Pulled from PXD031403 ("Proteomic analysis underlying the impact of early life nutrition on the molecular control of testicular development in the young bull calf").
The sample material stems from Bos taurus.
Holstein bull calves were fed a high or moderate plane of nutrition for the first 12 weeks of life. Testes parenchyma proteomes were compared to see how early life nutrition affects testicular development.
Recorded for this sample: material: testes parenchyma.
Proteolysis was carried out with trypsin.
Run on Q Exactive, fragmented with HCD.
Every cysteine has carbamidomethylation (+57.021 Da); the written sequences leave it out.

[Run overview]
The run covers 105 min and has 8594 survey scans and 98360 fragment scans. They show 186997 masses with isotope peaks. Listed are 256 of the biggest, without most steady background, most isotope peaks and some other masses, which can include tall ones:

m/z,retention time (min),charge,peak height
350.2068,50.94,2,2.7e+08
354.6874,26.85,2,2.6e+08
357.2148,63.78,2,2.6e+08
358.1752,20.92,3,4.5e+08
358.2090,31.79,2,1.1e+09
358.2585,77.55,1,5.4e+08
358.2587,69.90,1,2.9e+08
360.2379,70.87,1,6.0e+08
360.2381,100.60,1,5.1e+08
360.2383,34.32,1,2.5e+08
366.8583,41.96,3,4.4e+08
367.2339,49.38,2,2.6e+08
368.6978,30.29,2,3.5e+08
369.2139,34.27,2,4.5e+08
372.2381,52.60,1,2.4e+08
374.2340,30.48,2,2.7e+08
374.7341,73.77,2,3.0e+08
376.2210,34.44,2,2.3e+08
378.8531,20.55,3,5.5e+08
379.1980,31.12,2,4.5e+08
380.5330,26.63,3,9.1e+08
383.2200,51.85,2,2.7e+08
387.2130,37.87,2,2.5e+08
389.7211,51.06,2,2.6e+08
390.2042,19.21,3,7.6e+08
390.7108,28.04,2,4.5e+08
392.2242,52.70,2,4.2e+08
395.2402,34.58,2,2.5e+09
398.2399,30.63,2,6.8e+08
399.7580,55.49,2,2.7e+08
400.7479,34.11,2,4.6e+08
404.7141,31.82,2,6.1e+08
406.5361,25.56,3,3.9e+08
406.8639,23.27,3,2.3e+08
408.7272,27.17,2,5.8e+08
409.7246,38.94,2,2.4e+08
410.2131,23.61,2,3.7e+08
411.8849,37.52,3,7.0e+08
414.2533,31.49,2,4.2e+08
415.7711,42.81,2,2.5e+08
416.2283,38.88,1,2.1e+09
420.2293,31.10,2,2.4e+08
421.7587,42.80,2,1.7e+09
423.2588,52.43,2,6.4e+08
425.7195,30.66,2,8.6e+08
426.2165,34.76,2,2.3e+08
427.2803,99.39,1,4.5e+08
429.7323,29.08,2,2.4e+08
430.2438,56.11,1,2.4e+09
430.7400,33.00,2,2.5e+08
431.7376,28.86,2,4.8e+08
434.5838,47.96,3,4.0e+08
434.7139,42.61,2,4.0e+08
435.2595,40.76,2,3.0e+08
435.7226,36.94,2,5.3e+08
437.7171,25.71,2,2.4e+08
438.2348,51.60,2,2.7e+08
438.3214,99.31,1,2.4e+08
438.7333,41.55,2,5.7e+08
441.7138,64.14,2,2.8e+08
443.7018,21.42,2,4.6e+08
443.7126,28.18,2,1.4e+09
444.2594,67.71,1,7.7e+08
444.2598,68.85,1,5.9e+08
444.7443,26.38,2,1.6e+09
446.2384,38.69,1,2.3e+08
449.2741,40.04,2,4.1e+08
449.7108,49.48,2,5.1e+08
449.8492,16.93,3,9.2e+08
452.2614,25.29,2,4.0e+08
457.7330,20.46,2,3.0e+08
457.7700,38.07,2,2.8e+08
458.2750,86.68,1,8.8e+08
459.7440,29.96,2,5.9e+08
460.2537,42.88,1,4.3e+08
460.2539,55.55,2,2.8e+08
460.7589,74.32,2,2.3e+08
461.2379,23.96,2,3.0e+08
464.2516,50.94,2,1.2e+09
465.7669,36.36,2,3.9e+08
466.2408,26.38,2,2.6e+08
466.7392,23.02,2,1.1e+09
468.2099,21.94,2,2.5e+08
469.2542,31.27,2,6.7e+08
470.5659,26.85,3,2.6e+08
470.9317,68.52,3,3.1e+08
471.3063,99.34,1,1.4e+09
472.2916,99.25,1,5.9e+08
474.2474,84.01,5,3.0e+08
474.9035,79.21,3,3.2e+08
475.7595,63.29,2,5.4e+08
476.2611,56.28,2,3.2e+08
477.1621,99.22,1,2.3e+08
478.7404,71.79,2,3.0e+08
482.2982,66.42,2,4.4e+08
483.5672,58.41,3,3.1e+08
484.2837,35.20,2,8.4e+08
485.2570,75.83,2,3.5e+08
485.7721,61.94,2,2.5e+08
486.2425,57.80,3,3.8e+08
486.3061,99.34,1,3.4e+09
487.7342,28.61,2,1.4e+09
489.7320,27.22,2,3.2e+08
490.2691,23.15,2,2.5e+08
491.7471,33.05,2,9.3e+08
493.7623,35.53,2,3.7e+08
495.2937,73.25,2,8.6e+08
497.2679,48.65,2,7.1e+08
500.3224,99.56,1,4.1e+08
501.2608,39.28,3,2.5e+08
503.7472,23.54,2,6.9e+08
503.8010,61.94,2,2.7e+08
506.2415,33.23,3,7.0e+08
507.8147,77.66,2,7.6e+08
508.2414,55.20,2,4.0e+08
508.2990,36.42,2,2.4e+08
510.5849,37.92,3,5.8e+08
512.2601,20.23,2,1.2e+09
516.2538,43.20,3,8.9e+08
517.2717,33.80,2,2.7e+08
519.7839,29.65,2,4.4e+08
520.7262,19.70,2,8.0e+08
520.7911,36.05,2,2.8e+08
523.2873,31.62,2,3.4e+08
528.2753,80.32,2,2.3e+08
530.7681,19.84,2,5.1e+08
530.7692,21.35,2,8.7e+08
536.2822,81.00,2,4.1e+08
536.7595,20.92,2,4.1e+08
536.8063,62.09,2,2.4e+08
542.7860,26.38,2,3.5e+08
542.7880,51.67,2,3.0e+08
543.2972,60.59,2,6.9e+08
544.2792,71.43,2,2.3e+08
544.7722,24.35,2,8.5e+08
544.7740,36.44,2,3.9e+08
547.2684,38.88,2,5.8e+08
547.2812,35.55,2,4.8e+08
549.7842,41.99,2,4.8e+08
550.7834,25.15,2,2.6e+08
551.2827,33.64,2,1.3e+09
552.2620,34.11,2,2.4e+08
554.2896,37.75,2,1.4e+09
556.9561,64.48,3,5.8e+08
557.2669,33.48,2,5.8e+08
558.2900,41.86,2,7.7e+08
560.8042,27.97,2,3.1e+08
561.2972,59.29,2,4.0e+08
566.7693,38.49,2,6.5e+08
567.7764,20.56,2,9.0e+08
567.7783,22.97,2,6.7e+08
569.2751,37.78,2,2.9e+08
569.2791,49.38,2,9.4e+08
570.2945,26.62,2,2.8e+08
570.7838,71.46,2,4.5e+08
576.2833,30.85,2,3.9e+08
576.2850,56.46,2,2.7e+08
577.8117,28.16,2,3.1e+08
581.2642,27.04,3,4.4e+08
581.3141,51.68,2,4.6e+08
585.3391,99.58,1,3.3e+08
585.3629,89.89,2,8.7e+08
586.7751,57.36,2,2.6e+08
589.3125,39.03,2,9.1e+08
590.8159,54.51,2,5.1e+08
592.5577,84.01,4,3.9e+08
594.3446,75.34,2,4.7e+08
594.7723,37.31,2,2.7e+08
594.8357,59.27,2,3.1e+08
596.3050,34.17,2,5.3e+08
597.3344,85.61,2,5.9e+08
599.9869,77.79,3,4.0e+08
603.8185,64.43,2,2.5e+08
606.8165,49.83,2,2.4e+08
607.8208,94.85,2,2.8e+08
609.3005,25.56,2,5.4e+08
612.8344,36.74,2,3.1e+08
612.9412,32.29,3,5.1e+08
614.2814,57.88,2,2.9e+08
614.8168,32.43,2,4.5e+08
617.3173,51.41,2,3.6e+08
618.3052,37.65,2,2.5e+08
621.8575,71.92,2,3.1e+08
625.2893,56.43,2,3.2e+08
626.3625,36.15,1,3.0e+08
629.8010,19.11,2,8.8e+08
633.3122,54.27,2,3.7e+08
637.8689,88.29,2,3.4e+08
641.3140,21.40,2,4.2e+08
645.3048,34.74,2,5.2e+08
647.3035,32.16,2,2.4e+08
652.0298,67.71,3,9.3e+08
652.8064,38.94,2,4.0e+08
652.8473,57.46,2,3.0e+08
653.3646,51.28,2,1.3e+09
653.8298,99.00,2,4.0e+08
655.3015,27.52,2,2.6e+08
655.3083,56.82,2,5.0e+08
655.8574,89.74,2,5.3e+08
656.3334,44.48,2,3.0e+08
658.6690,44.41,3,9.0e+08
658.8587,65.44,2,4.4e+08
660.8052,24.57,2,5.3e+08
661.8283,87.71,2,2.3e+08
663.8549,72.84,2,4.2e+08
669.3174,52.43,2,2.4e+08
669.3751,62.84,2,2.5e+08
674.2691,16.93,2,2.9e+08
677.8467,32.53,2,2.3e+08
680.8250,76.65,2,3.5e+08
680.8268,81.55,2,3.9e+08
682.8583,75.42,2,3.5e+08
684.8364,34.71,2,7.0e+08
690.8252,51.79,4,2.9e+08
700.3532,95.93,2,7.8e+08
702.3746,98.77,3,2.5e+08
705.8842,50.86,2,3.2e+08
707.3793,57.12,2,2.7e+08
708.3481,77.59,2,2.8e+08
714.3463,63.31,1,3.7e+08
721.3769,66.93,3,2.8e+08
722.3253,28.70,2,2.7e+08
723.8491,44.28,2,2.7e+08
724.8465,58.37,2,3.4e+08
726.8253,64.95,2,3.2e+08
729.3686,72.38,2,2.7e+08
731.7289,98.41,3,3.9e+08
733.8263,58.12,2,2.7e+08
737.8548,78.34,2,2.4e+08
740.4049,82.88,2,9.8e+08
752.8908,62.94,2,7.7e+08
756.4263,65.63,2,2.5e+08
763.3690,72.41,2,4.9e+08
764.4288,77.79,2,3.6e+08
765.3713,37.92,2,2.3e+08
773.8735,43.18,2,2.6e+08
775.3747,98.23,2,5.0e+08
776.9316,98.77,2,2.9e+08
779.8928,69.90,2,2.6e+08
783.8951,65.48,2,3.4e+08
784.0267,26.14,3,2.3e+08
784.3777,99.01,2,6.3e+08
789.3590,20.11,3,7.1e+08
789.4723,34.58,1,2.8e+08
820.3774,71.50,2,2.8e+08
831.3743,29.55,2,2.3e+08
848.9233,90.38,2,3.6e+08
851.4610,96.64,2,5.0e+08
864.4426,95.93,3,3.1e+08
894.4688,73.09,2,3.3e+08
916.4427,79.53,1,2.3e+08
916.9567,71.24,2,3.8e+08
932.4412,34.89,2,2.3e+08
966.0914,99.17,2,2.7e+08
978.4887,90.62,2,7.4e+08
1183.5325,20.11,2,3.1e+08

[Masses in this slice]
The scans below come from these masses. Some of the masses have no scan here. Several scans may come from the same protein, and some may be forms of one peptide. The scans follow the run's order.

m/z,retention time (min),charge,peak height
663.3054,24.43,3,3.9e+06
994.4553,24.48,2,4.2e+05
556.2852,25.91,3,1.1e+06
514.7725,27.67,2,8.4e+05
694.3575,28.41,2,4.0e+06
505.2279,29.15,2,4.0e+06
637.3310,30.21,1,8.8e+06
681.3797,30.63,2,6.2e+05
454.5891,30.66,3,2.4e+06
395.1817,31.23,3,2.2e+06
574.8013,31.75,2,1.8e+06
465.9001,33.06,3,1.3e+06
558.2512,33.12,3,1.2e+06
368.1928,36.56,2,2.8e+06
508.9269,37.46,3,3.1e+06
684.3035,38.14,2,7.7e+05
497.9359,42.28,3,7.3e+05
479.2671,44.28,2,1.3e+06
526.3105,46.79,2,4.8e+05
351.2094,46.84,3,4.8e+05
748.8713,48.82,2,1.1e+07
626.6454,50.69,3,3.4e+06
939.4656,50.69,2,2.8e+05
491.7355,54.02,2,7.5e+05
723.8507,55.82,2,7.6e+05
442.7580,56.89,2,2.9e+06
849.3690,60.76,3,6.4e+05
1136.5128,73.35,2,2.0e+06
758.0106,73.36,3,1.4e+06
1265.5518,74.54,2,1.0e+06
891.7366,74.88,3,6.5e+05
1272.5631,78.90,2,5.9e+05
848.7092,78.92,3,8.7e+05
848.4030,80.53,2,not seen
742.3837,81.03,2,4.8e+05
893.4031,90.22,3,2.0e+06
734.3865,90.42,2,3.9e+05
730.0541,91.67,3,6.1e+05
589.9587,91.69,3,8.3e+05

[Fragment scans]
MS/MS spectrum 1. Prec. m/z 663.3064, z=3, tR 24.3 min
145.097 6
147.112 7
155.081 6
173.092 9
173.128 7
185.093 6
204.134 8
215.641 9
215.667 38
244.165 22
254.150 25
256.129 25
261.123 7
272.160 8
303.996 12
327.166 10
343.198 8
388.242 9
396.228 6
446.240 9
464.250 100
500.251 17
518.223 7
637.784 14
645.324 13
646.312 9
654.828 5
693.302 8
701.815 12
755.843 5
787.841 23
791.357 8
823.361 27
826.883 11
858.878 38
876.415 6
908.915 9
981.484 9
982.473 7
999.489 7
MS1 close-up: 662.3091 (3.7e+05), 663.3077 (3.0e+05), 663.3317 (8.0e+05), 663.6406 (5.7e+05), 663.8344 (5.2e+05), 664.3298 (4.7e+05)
Peak labels:
147.112,y1 +K
244.165,y2 +P
637.784,y11²⁺
701.815,y12²⁺ +Q
787.841,y14²⁺ +GD
823.361,y15²⁺ +A
858.878,y16²⁺ +A
173.092,b2 +AT
272.160,b3 +V
343.198,b4 +A
693.302,y12-NH3²⁺
755.843,y14-CH4SO²⁺
791.357,y15-CH4SO²⁺
826.883,y16-CH4SO²⁺
155.081,b2-H2O
254.150,b3-H2O
396.228,b5-H2O
145.097,a2
Ranking: {"ATVAAGDQPADAEM[Oxidation]RDEPK": 0.99}

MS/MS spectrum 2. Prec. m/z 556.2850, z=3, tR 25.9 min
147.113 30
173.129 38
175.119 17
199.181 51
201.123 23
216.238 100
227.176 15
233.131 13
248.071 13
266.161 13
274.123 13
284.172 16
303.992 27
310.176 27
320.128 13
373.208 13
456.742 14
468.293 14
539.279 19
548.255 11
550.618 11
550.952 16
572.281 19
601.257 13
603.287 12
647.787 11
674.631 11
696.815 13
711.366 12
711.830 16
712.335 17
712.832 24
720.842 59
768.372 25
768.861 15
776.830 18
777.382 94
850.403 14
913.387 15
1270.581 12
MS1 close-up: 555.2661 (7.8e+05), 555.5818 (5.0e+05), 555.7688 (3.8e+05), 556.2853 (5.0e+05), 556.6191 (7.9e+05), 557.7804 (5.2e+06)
Peak labels:
147.113,y1 +K
284.172,y2 +H
468.293,y4 +AL
720.842,y12²⁺
777.382,y13²⁺ +L
227.176,b2 +IL
1270.581,b11
266.161,y2-H2O
711.830,y12-H2O²⁺
712.335,y12-NH3²⁺
768.372,y13-H2O²⁺
768.861,y13-NH3²⁺
199.181,a2
712.832,y12-NH3²⁺ M+1
Ranking: {"ILEREGEENEALHK": 0.99}

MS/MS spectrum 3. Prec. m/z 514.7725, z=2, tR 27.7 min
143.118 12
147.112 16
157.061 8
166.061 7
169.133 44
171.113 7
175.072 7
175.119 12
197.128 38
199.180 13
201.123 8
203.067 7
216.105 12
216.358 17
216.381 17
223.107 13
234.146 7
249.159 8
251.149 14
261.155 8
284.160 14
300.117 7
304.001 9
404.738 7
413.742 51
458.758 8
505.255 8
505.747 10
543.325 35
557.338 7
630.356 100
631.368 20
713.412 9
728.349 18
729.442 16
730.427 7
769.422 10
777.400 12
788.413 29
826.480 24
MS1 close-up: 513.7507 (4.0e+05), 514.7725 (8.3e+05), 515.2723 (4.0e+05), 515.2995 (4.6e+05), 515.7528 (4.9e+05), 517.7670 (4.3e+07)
Peak labels:
175.119,y1 +R
543.325,y5
630.356,y6 +S
826.480,y8 +PV
413.742,y8²⁺
203.067,b2 +SD
300.117,b3 +P
404.738,y8-H2O²⁺
175.072,a2
284.160,int(PVS)
Ranking: {"SDPVSPTVAR": 0.99}

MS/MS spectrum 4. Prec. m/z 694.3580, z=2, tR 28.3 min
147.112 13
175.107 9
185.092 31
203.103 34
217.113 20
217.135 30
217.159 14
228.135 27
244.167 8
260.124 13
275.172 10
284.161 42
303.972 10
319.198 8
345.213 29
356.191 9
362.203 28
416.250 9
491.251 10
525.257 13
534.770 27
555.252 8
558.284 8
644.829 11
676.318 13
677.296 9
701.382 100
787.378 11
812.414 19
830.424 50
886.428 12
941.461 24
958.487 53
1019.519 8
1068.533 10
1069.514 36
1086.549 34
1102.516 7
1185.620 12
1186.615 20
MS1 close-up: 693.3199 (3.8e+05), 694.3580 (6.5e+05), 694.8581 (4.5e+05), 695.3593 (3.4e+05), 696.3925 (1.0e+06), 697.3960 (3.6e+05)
Peak labels:
147.112,y1 +K
275.172,y3 +GA
362.203,y4 +S
491.251,y5 +E
701.382,y7 +PL
830.424,y8 +E
958.487,y9 +Q
1086.549,y10 +Q
1185.620,y11 +V
203.103,b2 +TT
558.284,b5 +VQQ
812.414,y8-H2O
941.461,y9-NH3
1068.533,y10-H2O
1069.514,y10-NH3
534.770,y10-H2O²⁺
185.092,b2-H2O
284.161,b3-H2O
175.107,a2
228.135,int(VQ)
356.191,int(VQQ)
Ranking: {"TTVQQEPLESGAK": 0.99}

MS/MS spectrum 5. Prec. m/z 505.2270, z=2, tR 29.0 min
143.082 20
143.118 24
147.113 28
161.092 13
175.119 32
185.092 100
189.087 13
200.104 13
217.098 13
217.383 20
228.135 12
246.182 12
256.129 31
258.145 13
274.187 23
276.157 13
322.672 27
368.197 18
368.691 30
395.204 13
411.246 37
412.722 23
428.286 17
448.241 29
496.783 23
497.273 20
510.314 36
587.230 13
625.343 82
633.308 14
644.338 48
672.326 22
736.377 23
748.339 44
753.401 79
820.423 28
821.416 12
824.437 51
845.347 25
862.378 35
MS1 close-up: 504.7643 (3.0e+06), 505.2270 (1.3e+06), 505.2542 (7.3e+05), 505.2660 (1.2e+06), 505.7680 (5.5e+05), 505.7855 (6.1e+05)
Peak labels:
147.113,y1 +K
276.157,y2 +E
633.308,y5 +EDI
748.339,y6 +D
862.378,y7 +N
258.145,y2-H2O
Ranking: {"FNDEDIEK": 0.99}

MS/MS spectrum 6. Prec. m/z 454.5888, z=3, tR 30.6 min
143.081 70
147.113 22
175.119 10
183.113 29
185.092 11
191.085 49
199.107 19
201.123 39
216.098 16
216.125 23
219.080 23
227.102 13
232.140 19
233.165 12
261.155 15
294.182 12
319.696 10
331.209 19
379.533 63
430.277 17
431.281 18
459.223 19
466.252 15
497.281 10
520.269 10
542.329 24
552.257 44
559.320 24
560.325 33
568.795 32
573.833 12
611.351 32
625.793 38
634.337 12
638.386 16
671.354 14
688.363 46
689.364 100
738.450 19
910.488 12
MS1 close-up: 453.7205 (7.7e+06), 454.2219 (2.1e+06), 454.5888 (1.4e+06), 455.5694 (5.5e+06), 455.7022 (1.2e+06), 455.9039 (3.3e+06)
Peak labels:
147.113,y1 +K
261.155,y2 +N
542.329,y5 +PLA
738.450,y7 +PV
573.833,y11²⁺
216.098,b2 +SQ
Ranking: {"SQAVTHPVPLANK": 0.90}
Apparently also in the isolation window: SMEEVVGR (2+), giving y1 175.119, b2 219.080, y2 232.140, y3 331.209, y4 430.277, y5 559.320, y6 688.363

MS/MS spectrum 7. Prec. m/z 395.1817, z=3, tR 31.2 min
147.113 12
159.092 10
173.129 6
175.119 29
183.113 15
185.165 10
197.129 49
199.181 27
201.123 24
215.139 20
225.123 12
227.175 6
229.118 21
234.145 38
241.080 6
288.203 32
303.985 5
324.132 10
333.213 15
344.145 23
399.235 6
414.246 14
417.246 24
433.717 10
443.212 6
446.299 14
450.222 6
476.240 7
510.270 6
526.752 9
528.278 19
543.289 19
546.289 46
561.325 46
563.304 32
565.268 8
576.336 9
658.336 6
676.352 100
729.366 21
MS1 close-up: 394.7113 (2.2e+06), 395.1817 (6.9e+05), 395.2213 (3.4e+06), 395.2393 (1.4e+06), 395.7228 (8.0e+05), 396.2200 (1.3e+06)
Peak labels:
175.119,y1 +R
414.246,y4 +AAP
543.289,y5 +E
729.366,y6 +W
433.717,y7²⁺ +H
526.752,y9²⁺ +AD
159.092,immonium W
Ranking: {"MADHWEAAPR": 0.90}

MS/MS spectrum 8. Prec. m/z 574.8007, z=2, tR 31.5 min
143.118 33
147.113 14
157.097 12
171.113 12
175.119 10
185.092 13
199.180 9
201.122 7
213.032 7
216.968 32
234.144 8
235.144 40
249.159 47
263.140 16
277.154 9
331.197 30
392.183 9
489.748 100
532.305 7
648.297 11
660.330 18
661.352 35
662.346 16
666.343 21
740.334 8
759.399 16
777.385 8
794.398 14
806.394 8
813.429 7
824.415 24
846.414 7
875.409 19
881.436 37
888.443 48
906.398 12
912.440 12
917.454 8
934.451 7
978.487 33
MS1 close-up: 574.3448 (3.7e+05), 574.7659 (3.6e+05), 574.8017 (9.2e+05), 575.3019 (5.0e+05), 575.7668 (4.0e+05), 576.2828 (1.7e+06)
Peak labels:
147.113,y1 +K
234.144,y2 +S
331.197,y3 +P
666.343,y6 +STF
794.398,y7 +Q
881.436,y8 +S
978.487,y9 +P
489.748,y9²⁺
171.113,b2 +AV
143.118,a2
648.297,int(PSQSTF)
Ranking: {"AVPSQSTFPSK": 0.99}

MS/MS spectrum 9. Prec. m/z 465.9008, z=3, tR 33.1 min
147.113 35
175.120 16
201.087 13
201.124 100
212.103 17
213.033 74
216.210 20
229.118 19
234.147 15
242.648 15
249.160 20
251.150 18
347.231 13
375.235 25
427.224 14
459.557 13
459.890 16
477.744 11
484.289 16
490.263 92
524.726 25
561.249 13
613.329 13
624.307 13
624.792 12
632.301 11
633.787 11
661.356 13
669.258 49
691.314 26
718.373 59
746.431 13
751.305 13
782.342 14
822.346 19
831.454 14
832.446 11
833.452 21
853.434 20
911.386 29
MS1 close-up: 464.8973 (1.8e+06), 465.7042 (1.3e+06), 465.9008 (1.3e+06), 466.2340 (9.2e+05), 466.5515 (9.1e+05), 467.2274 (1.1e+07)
Peak labels:
147.113,y1 +K
853.434,y8
427.224,y8²⁺
477.744,y9²⁺ +T
212.103,b2 +PN
524.726,b10-NH3²⁺
459.890,prec-H2O³⁺
Ranking: {"PNMVTPGHACAIK": 0.55, "none of these": 0.45}

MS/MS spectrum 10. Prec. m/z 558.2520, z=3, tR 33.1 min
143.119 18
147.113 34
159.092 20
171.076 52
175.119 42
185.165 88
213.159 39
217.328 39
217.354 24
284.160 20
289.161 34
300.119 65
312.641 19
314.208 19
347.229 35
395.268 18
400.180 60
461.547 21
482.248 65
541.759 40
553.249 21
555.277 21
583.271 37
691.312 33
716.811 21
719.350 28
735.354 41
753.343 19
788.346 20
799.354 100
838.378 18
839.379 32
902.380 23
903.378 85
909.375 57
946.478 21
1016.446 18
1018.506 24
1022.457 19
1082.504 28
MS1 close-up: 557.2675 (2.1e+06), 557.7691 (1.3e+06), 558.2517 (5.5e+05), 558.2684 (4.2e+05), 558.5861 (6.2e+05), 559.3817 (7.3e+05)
Peak labels:
175.119,y1 +R
482.248,y4 +P[Oxidation]GH
799.354,y7 +P[Oxidation]GM[Oxidation]
400.180,y7²⁺
1082.504,y10 +P[Oxidation]GL
541.759,y10²⁺
691.312,y13²⁺ +P[Oxidation]GE
735.354,y7-CH4SO
1018.506,y10-CH4SO
284.160,int(P[Oxidation]GL)
300.119,int(P[Oxidation]GE)
583.271,int(P[Oxidation]GEP[Oxidation]GL)
Ranking: {"SGFP[Oxidation]GEP[Oxidation]GLP[Oxidation]GM[Oxidation]P[Oxidation]GHR": 0.40, "none of these": 0.60}

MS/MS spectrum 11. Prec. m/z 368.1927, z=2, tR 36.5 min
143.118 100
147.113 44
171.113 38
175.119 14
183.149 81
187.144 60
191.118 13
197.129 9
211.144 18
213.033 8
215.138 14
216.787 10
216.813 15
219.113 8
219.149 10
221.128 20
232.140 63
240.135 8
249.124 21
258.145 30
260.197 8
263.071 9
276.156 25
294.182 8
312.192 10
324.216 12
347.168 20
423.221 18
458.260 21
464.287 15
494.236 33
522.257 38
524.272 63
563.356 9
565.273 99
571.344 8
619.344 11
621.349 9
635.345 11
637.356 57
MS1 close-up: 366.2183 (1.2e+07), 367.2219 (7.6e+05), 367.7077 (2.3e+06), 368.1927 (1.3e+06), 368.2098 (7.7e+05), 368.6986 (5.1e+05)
Peak labels:
175.119,y1 +R
232.140,y2 +G
347.168,y3 +D
494.236,y4 +F
565.273,y5 +A
171.113,b2 +GL
143.118,a2
Ranking: {"GLAFDGR": 0.99}

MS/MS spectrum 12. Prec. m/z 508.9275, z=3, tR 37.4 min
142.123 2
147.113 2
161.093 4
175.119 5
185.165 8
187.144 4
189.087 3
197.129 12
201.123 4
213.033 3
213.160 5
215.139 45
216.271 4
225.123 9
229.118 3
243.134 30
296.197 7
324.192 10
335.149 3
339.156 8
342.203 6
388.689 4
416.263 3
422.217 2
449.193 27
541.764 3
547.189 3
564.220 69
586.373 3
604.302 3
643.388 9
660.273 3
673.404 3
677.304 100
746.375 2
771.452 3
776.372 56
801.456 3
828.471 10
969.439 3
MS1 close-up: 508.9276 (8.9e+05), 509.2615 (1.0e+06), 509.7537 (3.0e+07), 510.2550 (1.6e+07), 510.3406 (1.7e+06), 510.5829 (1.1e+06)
Peak labels:
147.113,y1 +K
969.439,y8
541.764,y9²⁺ +I
215.139,b2 +LT
197.129,b2-H2O
187.144,a2
Ranking: {"LTDIINNDHENVK": 0.90}
Apparently also in the isolation window: ELVLDNCR (2+), giving y1 175.119, b2 243.134, y2 335.149, b3 342.203, y3 449.193, y4 564.220, y5 677.304, y6 776.372

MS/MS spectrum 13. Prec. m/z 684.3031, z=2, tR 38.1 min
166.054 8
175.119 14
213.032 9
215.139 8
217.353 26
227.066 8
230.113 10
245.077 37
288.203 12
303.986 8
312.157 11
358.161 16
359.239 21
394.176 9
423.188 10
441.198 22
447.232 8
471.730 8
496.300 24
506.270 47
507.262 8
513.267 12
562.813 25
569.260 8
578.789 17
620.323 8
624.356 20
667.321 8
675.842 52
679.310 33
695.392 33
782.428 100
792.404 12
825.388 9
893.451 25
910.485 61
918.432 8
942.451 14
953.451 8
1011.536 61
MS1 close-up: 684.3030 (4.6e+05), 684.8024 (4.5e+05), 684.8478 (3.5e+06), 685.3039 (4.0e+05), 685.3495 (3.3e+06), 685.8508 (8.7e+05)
Peak labels:
394.176,y3 +SCK
507.262,y4 +I
679.310,y6 +GD
792.404,y7 +L
893.451,y8 +T
447.232,y8²⁺
Ranking: {"ESEETLGDISCK": 0.90}

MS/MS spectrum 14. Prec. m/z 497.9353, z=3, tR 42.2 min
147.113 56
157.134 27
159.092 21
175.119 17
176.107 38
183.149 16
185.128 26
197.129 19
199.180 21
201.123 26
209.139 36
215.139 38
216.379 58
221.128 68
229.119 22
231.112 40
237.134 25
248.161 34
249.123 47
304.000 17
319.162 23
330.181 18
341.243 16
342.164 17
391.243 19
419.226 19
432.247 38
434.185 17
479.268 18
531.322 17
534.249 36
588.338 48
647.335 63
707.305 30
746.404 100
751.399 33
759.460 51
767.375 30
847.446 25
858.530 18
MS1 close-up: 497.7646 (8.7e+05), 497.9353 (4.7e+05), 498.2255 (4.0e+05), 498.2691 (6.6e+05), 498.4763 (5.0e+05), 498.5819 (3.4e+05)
Peak labels: no assignments
Ranking: none found

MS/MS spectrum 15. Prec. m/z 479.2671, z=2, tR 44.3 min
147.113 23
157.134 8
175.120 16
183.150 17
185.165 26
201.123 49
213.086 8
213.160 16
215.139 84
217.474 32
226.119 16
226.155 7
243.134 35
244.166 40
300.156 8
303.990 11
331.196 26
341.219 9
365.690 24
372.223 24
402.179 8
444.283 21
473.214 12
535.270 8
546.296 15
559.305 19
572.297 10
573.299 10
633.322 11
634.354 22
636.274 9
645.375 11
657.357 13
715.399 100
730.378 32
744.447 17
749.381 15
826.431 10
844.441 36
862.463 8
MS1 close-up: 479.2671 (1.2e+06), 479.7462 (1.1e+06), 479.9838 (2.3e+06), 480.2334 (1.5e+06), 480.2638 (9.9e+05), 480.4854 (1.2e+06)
Peak labels:
147.113,y1 +K
244.166,y2 +P
331.196,y3 +S
444.283,y4 +I
559.305,y5 +D
715.399,y7 +GV
844.441,y8 +E
243.134,b2 +LE
300.156,b3 +G
226.155,y2-H2O
826.431,y8-H2O
215.139,a2
201.123,int(IS)
Ranking: {"LEGVDISPK": 0.99}

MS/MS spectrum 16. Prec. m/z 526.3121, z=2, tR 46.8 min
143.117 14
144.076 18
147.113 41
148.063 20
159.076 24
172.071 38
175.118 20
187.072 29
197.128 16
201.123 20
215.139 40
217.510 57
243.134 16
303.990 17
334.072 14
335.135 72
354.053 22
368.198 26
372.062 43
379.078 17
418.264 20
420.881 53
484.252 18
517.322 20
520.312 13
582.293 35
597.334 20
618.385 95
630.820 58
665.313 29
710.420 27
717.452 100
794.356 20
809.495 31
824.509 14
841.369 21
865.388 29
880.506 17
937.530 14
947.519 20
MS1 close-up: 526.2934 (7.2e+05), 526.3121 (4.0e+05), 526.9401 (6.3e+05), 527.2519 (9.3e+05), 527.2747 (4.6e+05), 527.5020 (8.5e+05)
Peak labels:
147.113,y1 +K
484.252,y4 +HAE
597.334,y5 +L
710.420,y6 +L
809.495,y7 +V
243.134,b2 +EI
215.139,a2
Ranking: {"EIVLLHAEK": 0.98}
Apparently also in the isolation window: NGYVTVSAIK (2+), giving b2 172.071, b3 335.135, y4 418.264, y6 618.385, y7 717.452, y9 937.530

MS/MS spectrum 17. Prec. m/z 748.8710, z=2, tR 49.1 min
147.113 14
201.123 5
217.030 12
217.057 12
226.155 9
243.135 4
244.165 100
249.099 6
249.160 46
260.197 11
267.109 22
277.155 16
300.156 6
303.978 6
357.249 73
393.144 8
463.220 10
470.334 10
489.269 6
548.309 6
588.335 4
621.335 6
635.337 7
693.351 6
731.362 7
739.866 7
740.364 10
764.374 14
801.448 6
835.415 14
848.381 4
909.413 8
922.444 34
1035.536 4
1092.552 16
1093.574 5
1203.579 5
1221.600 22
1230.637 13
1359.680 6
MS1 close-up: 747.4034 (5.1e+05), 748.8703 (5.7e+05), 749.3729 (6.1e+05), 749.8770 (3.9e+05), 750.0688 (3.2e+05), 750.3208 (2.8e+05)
Peak labels:
147.113,y1 +K
260.197,y2 +L
489.269,y4 +ND
588.335,y5 +V
801.448,y7 +NV
1230.637,y11
1359.680,y12 +E
267.109,b2 +HE
909.413,b8
249.099,b2-H2O
739.866,prec-H2O²⁺
740.364,prec-NH3²⁺
Ranking: {"HESQVDNVVNDLK": 0.99}

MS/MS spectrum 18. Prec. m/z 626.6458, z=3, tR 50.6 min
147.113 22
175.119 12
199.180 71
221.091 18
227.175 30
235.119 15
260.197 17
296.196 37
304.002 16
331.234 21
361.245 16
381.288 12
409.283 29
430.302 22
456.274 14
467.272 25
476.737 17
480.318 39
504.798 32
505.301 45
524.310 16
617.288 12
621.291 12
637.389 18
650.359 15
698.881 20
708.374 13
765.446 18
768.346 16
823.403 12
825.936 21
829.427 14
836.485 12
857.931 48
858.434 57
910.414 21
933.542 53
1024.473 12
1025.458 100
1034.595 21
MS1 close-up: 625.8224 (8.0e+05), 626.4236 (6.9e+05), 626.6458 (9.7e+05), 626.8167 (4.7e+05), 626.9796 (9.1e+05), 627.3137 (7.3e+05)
Peak labels:
147.113,y1 +K
260.197,y2 +L
361.245,y3 +T
524.310,y4 +Y
637.389,y5 +L
765.446,y6 +Q
836.485,y7 +A
933.542,y8 +P
467.272,y8²⁺
1034.595,y9 +T
650.359,y11²⁺ +HQ
698.881,y12²⁺ +P
829.427,y14²⁺ +M[Oxidation]N
857.931,y15²⁺ +G
221.091,b2 +YG
825.936,y15-CH4SO²⁺
858.434,y15²⁺ M+1
Ranking: {"YGM[Oxidation]NPHQTPAQLYTLK": 0.95}

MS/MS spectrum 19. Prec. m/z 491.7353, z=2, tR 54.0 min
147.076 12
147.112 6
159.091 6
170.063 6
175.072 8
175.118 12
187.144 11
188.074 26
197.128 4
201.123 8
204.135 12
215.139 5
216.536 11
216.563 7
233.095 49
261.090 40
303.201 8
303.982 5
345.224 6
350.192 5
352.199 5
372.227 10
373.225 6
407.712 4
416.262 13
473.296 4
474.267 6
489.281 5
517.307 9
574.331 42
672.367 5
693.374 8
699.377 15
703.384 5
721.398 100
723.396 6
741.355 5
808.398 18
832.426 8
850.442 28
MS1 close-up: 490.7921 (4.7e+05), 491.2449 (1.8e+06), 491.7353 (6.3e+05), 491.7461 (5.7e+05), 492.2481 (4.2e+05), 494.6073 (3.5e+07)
Peak labels:
147.112,y1 +K
204.135,y2 +G
303.201,y3 +V
489.281,y4 +W
693.374,y6 +GF
808.398,y7 +D
175.072,b2 +SS
147.076,a2
159.091,immonium W
Ranking: {"SSDGFWVGK": 0.99}
Apparently also in the isolation window: MEFGTAGLR (2+), giving y1 175.118, b2 261.090, y3 345.224, y4 416.262, y5 517.307, y6 574.331, y7 721.398, y8 850.442

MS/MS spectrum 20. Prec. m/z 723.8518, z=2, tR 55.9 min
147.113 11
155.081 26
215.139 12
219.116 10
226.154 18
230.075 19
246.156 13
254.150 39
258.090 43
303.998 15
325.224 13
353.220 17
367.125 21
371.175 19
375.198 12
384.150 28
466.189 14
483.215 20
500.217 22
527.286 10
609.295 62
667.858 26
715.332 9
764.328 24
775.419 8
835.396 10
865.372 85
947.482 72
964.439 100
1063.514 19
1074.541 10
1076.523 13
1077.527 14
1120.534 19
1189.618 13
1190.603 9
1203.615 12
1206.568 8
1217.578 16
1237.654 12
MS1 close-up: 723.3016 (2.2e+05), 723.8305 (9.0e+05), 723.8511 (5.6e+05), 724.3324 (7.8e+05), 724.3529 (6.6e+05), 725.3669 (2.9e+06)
Peak labels:
147.113,y1 +K
947.482,y8
1076.523,y9 +E
1189.618,y10 +I
258.090,b2 +PC
371.175,b3 +I
500.217,b4 +E
715.332,prec-NH3²⁺
1077.527,y9 M+1
Ranking: {"PCIEPPLYSQDK": 0.75, "none of these": 0.25}

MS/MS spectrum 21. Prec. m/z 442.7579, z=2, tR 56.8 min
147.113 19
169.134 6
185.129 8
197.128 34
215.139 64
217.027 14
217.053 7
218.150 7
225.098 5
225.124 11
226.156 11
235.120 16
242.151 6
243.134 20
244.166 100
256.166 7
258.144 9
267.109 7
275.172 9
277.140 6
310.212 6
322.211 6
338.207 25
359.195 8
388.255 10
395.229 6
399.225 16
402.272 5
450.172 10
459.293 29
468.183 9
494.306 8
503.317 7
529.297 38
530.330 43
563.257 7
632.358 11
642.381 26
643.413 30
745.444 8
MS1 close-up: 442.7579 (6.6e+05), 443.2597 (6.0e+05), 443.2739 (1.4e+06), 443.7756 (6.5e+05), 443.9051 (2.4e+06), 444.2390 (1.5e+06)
Peak labels:
147.113,y1 +K
244.166,y2 +P
359.195,y3 +D
529.297,y5 +GL
642.381,y6 +L
243.134,b2 +EI
226.156,y2-H2O
225.124,b2-H2O
338.207,b3-H2O
395.229,b4-H2O
215.139,a2
399.225,int(LGLD)
Ranking: {"EILGLDPK": 0.99}
Apparently also in the isolation window: EHNSILETALAK (3+), giving y2 218.150, b2 267.109, y4 402.272, b4 468.183, y5 503.317, y6 632.358, y7 745.444

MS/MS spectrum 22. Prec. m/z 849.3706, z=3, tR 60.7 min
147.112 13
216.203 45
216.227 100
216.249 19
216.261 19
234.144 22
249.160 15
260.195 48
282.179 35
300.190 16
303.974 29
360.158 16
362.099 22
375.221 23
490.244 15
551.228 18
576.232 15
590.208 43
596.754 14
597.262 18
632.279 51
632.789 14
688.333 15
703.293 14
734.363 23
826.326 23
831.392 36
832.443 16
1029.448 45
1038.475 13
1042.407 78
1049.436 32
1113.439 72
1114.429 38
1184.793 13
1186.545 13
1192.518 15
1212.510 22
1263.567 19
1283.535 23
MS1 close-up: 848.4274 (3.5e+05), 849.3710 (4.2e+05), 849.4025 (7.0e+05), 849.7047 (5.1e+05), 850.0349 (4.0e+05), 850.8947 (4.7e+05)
Peak labels:
147.112,y1 +K
234.144,y2 +S
551.228,y5 +DSD
826.326,y7 +M[Oxidation]Q
1042.407,y9 +SE
1113.439,y10 +A
1212.510,y11 +V
1283.535,y12 +A
300.190,b3 +VTV
688.333,b6 +VCE
1029.448,b9 +PED
1192.518,b10 +Y
1263.567,b11 +A
1049.436,y10-CH4SO
282.179,b3-H2O
576.232,int(PEDYA)
Ranking: {"VTVVCEPEDYAAVASEM[Oxidation]QDSDSK": 0.99}

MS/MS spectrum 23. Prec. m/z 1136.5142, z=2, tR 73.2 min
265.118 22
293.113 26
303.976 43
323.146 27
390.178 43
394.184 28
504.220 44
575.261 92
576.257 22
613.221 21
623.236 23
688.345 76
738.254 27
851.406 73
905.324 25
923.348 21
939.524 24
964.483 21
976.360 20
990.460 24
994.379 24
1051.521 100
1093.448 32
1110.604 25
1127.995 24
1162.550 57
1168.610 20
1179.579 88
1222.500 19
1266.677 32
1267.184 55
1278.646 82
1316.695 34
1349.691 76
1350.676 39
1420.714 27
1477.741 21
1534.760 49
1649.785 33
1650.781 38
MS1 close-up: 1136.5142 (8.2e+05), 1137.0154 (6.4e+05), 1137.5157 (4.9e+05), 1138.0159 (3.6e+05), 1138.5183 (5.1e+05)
Peak labels:
390.178,y3 +HAY
504.220,y4 +N
575.261,y5 +A
688.345,y6 +I
851.406,y7 +Y
964.483,y8 +L
1051.521,y9 +S
1179.579,y10 +Q
1278.646,y11 +V
1349.691,y12 +A
1420.714,y13 +A
1477.741,y14 +G
1534.760,y15 +G
1649.785,y16 +D
990.460,y20²⁺
293.113,b2 +YE
623.236,b6
738.254,b7 +D
923.348,b10 +GGA
994.379,b11 +A
1093.448,b12 +V
1162.550,y10-NH3
905.324,b10-H2O
976.360,b11-H2O
265.118,a2
1127.995,prec-NH3²⁺
323.146,int(ANH)
394.184,int(ANHA)
1650.781,y16 M+1
Ranking: {"YEGSGEDGGAAVQSLYIANHAY": 0.99}

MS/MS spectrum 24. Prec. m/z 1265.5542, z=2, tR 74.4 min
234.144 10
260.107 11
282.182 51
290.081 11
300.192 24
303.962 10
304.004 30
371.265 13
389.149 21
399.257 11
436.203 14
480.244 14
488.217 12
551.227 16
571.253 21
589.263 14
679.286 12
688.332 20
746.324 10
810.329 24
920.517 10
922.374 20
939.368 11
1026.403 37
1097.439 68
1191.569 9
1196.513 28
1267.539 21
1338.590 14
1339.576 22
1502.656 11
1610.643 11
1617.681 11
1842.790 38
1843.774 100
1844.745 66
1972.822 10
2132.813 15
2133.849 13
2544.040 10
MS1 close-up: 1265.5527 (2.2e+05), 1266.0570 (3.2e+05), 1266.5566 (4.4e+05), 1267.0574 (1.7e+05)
Compared with scan 22, the neutral mass is about 16.00 Da lighter. Recurring here: scan 22's b3, b6, y2 and y5. Moved by the same mass: that scan's y7 to 810.329, y9 to 1026.403, y10 to 1097.439, y11 to 1196.513, y12 to 1267.539.
Peak labels:
234.144,y2 +SK
436.203,y4 +SD
551.227,y5 +D
679.286,y6 +Q
810.329,y7 +M
939.368,y8 +E
1026.403,y9 +S
1097.439,y10 +A
1196.513,y11 +V
1267.539,y12 +A
1338.590,y13 +A
1842.790,y17
300.192,b3 +VTV
399.257,b4 +V
688.332,b6 +CE
282.182,b3-H2O
371.265,a4
260.107,int(VC)
290.081,int(CE)
389.149,int(VCE)
488.217,int(VVCE)
Ranking: {"VTVVCEPEDYAAVASEMQDSDSK": 0.99}

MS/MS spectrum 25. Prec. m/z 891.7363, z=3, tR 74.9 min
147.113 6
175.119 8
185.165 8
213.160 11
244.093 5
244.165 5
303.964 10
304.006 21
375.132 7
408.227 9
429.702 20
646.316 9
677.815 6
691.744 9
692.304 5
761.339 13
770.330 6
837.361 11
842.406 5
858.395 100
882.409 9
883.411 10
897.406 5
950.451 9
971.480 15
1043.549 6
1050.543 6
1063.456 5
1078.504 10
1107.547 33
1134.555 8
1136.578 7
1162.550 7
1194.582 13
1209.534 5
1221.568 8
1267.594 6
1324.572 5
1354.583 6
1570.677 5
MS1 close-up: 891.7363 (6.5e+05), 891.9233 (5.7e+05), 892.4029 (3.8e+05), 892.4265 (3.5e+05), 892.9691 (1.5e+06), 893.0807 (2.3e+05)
Peak labels:
175.119,y1 +R
646.316,y5
761.339,y6 +D
858.395,y7 +P
429.702,y7²⁺
971.480,y8 +I
1134.555,y9 +Y
1221.568,y10 +S
837.361,b7
950.451,b8 +L
1078.504,b9 +Q
1209.534,b10 +M
1324.572,b11 +D
770.330,b13²⁺ +QS
185.165,int(VL-CO)
213.160,int(VL)
244.093,int(DQ)
375.132,int(QMD)
Ranking: {"KN[Deamidated]GNYCVLQMDQSYIPDENEVR": 0.80, "KNGN[Deamidated]YCVLQMDQSYIPDENEVR": 0.15}
The peaks do not settle the modification site.

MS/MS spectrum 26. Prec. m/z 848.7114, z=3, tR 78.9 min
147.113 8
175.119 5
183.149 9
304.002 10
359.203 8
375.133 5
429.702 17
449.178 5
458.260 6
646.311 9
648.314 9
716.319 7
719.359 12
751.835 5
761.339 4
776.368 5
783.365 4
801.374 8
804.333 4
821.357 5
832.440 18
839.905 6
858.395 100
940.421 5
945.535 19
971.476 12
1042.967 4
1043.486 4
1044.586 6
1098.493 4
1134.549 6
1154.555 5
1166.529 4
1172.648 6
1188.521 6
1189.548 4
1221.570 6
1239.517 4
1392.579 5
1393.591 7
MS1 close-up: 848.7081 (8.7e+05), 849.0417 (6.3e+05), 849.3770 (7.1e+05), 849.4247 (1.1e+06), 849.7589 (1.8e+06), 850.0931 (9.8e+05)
Peak labels:
175.119,y1 +R
646.311,y5
761.339,y6 +D
858.395,y7 +P
429.702,y7²⁺
971.476,y8 +I
1134.549,y9 +Y
1221.570,y10 +S
449.178,b4
821.357,b7 +CVL
804.333,b7-NH3
1392.579,b12-H2O
375.133,int(QMD)
1393.591,b12-H2O M+1
Ranking: {"NGNYCVLQMDQSYIPDENEVR": 0.90}

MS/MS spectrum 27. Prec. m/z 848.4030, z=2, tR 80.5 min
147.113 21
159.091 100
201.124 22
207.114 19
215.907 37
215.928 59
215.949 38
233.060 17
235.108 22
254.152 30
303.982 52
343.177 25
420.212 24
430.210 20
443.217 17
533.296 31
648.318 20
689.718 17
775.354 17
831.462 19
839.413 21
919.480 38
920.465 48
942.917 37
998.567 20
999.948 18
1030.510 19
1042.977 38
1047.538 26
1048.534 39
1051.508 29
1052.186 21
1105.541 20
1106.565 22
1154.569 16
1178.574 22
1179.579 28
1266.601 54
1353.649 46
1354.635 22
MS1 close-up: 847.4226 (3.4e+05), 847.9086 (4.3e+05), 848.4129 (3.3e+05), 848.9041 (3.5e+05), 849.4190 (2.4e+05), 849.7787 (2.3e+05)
Peak labels:
147.113,y1 +K
420.212,y4 +GTD
533.296,y5 +L
648.318,y6 +D
919.480,y9 +ASL
1048.534,y10 +Q[Deamidated]
1179.579,y11 +M
1266.601,y12 +S
1353.649,y13 +S
343.177,b3 +VGW
430.210,b4 +S
1030.510,y10-H2O
839.413,prec-H2O²⁺
159.091,immonium W
Ranking: {"VGWSSMQ[Deamidated]ASLDLGTDK": 0.85, "none of these": 0.15}

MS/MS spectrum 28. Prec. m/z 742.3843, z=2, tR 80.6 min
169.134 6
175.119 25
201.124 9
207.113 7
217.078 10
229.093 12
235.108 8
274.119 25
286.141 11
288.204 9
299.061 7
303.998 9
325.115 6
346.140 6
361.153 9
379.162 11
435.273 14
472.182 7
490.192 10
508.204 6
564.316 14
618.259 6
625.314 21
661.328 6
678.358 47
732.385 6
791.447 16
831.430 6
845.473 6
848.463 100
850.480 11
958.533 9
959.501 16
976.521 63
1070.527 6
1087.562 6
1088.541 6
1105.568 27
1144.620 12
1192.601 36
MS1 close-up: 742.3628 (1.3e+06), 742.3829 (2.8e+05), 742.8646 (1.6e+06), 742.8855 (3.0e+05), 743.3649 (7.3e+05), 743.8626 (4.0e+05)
Peak labels:
625.314,y5
286.141,b3 +DLG
201.124,a2
Ranking: {"DLGLAFEIPPHM[Oxidation]K": 0.60, "none of these": 0.40}
Apparently also in the isolation window: GSFSEQGINEFLR (2+), giving y1 175.119, y2 288.204, b4 379.162, y3 435.273, b5 508.204, y4 564.316, y5 678.358, y7 848.463, y8 976.521, y9 1105.568, y10 1192.601

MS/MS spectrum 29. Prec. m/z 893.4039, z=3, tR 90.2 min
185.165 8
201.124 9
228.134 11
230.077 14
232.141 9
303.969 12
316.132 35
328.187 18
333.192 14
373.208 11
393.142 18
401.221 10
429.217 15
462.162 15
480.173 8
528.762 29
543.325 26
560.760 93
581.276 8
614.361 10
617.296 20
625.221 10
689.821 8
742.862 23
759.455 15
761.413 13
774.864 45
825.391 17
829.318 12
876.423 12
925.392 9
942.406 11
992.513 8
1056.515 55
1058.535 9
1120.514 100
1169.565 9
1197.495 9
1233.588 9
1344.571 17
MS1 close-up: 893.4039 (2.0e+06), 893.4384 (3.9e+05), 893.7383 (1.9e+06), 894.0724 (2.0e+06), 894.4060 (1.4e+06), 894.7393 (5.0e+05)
Peak labels:
232.141,y2 +GR
333.192,y3 +T
543.325,y5 +PI
614.361,y6 +A
373.208,y7²⁺ +M
1120.514,y10 +PM[Dioxidation]D
560.760,y10²⁺
1233.588,y11 +I
617.296,y11²⁺
774.864,y14²⁺ +PAM[Oxidation]
825.391,y15²⁺ +T
230.077,b2 +ND
393.142,b3 +Y
480.173,b4 +S
829.318,b6 +YW
942.406,b7 +L
742.862,y14-CH4SO²⁺
462.162,b4-H2O
625.221,b5-H2O
201.124,int(LS)
316.132,int(PAM[Oxidation])
429.217,int(PAM[Oxidation]I)
Ranking: {"NDYSYWLSTPAM[Oxidation]IPM[Dioxidation]DMAPITGR": 0.40, "NDYSYWLSTPAM[Oxidation]IPMDM[Dioxidation]APITGR": 0.35, "NDYSYWLSTP[Oxidation]AMIPM[Dioxidation]DMAPITGR": 0.15}
The peaks do not settle the modification site.

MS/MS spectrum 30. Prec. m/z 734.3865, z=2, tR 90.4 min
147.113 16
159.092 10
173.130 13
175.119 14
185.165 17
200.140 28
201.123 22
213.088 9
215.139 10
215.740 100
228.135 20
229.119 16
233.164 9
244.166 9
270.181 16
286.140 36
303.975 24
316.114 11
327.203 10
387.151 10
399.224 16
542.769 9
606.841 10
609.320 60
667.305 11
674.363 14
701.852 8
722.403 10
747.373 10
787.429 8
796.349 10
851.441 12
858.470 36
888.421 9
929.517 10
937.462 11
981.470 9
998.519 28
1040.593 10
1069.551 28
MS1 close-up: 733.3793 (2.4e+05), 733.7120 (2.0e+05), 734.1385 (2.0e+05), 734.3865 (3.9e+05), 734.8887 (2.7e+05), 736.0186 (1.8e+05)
Peak labels:
147.113,y1 +K
609.320,y5
722.403,y6 +I
851.441,y7 +E
998.519,y8 +F
1069.551,y9 +A
229.119,b2 +DL
286.140,b3 +G
399.224,b4 +L
201.123,a2
Ranking: {"DLGLAFEIPPHMK": 0.99}

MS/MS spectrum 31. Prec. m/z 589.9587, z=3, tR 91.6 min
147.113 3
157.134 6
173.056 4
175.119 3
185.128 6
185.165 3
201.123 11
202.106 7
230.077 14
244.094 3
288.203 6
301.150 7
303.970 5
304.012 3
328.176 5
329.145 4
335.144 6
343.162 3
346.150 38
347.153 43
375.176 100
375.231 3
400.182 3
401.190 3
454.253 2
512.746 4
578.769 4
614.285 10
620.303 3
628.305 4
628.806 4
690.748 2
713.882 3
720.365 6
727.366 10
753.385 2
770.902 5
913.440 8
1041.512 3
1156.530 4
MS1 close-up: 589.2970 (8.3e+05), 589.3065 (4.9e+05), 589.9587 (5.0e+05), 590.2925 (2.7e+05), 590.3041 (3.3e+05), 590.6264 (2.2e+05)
Peak labels:
175.119,y1 +R
454.253,y4 +AHA
614.285,y5 +C
913.440,y7 +WI
1156.530,y9 +DQ
578.769,y9²⁺
628.305,y10²⁺ +V
720.365,y12²⁺ +AI
173.056,b2 +DG
230.077,b3 +G
329.145,b4 +V
400.182,b5 +A
727.366,b8 +IVD
512.746,y8-NH3²⁺
301.150,a4
343.162,int(VDQ)
628.806,y10²⁺ M+1
Ranking: {"DGGVAIVDQWICAHAR": 0.99}

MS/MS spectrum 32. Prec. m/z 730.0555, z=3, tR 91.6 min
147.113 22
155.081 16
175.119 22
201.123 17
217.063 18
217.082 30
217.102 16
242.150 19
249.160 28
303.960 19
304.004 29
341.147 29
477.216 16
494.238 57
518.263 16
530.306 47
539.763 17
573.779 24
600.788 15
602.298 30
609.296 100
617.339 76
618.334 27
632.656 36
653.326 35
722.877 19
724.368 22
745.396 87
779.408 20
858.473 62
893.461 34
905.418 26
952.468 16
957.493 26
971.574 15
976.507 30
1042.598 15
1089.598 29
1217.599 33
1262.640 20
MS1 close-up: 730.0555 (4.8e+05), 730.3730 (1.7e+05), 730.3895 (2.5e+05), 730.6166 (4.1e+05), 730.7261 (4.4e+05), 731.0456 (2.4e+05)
Peak labels:
175.119,y1 +R
530.306,y5
617.339,y6 +S
745.396,y7 +Q
858.473,y8 +L
971.574,y9 +L
1042.598,y10 +A
494.238,b5
905.418,b9
1217.599,b12 +LQA
477.216,b5-NH3
724.368,prec-NH3³⁺
653.326,int(PQADLQ)
Ranking: {"PNGPQPQADLQALLQSGAQVR": 0.90}

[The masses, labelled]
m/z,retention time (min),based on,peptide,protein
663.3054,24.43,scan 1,ATVAAGDQPADAEM[Oxidation]RDEPK,FKBP4
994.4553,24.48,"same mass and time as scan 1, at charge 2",ATVAAGDQPADAEM[Oxidation]RDEPK,FKBP4
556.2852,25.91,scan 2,ILEREGEENEALHK,USP48
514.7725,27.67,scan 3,SDPVSPTVAR,USP19
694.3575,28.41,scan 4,TTVQQEPLESGAK,YLPM1
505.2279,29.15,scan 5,FNDEDIEK,USP48
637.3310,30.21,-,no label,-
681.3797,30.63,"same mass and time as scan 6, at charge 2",SQAVTHPVPLANK,YLPM1
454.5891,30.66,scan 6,SQAVTHPVPLANK,YLPM1
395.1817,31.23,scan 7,MADHWEAAPR,YLPM1
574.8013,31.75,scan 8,AVPSQSTFPSK,YLPM1
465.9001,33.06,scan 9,PNMVTPGHACAIK (uncertain),"ALDOC, if the peptide is right"
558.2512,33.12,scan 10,SGFP[Oxidation]GEP[Oxidation]GLP[Oxidation]GM[Oxidation]P[Oxidation]GHR (only a guess),"COL4A3, if the peptide is right"
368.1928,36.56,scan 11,GLAFDGR,THOP1
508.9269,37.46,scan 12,LTDIINNDHENVK,GPD1L
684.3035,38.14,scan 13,ESEETLGDISCK,ZBTB20
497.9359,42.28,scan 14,no label,-
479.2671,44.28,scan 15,LEGVDISPK,FKBP4
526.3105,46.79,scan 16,EIVLLHAEK,ARMH4
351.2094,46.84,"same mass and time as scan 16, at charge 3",EIVLLHAEK,ARMH4
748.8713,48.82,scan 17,HESQVDNVVNDLK,REEP5
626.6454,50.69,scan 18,YGM[Oxidation]NPHQTPAQLYTLK,ATIC
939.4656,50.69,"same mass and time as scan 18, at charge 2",YGM[Oxidation]NPHQTPAQLYTLK,ATIC
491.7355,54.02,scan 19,SSDGFWVGK,USP48
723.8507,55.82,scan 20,PCIEPPLYSQDK (uncertain),"pofut2, if the peptide is right"
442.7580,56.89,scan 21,EILGLDPK,pofut2
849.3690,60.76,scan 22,VTVVCEPEDYAAVASEM[Oxidation]QDSDSK,ATIC
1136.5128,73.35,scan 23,YEGSGEDGGAAVQSLYIANHAY,ALDOC
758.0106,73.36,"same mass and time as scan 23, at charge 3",YEGSGEDGGAAVQSLYIANHAY,ALDOC
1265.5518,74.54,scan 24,VTVVCEPEDYAAVASEMQDSDSK,ATIC
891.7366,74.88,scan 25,KN[Deamidated]GNYCVLQMDQSYIPDENEVR (site uncertain),ATIC
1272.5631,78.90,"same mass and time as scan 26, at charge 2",NGNYCVLQMDQSYIPDENEVR,ATIC
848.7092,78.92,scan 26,NGNYCVLQMDQSYIPDENEVR,ATIC
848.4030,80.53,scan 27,VGWSSMQ[Deamidated]ASLDLGTDK,DDX1
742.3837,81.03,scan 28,DLGLAFEIPPHM[Oxidation]K (uncertain),"DDX1, if the peptide is right"
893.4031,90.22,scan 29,NDYSYWLSTPAM[Oxidation]IPM[Dioxidation]DMAPITGR (site uncertain),COL4A3
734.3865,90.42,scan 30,DLGLAFEIPPHMK,DDX1
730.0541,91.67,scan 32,PNGPQPQADLQALLQSGAQVR,PLD3
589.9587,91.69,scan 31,DGGVAIVDQWICAHAR,pofut2

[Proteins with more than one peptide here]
- Scans 1 and 15: 2 peptides of Peptidyl-prolyl cis-trans isomerase FKBP4 (FKBP4, Q9TRY0). These scans cover residues 20-28 and 427-445 of its 459 residues.
- Scans 2, 5 and 19: 3 peptides of Ubiquitin carboxyl-terminal hydrolase 48 (USP48, A0AAA9TUA9). These scans cover residues 369-376, 588-596 and 698-711 of its 1036 residues.
- Scans 4, 6, 7 and 8: 4 peptides of YLP motif-containing protein 1 (YLPM1, E1BGC5). These scans cover residues 259-271, 937-960 and 1982-1991 of its 2145 residues.
- Scans 18, 22, 24, 25 and 26: 4 peptides of Bifunctional purine biosynthesis protein ATIC (ATIC, Q0VCK0). These scans cover residues 142-164, 208-223 and 358-379 of its 592 residues.
- Scans 21 and 31: 2 peptides of GDP-fucose protein O-fucosyltransferase 2 (pofut2, Q7YRE5). These scans cover residues 394-409 and 428-435 of its 459 residues. Scan 20 may belong here too.
- Scans 27 and 30: 2 peptides of ATP-dependent RNA helicase DDX1 (DDX1, Q0IIK5). These scans cover residues 147-162 and 211-223 of its 740 residues. Scan 28 may belong here too.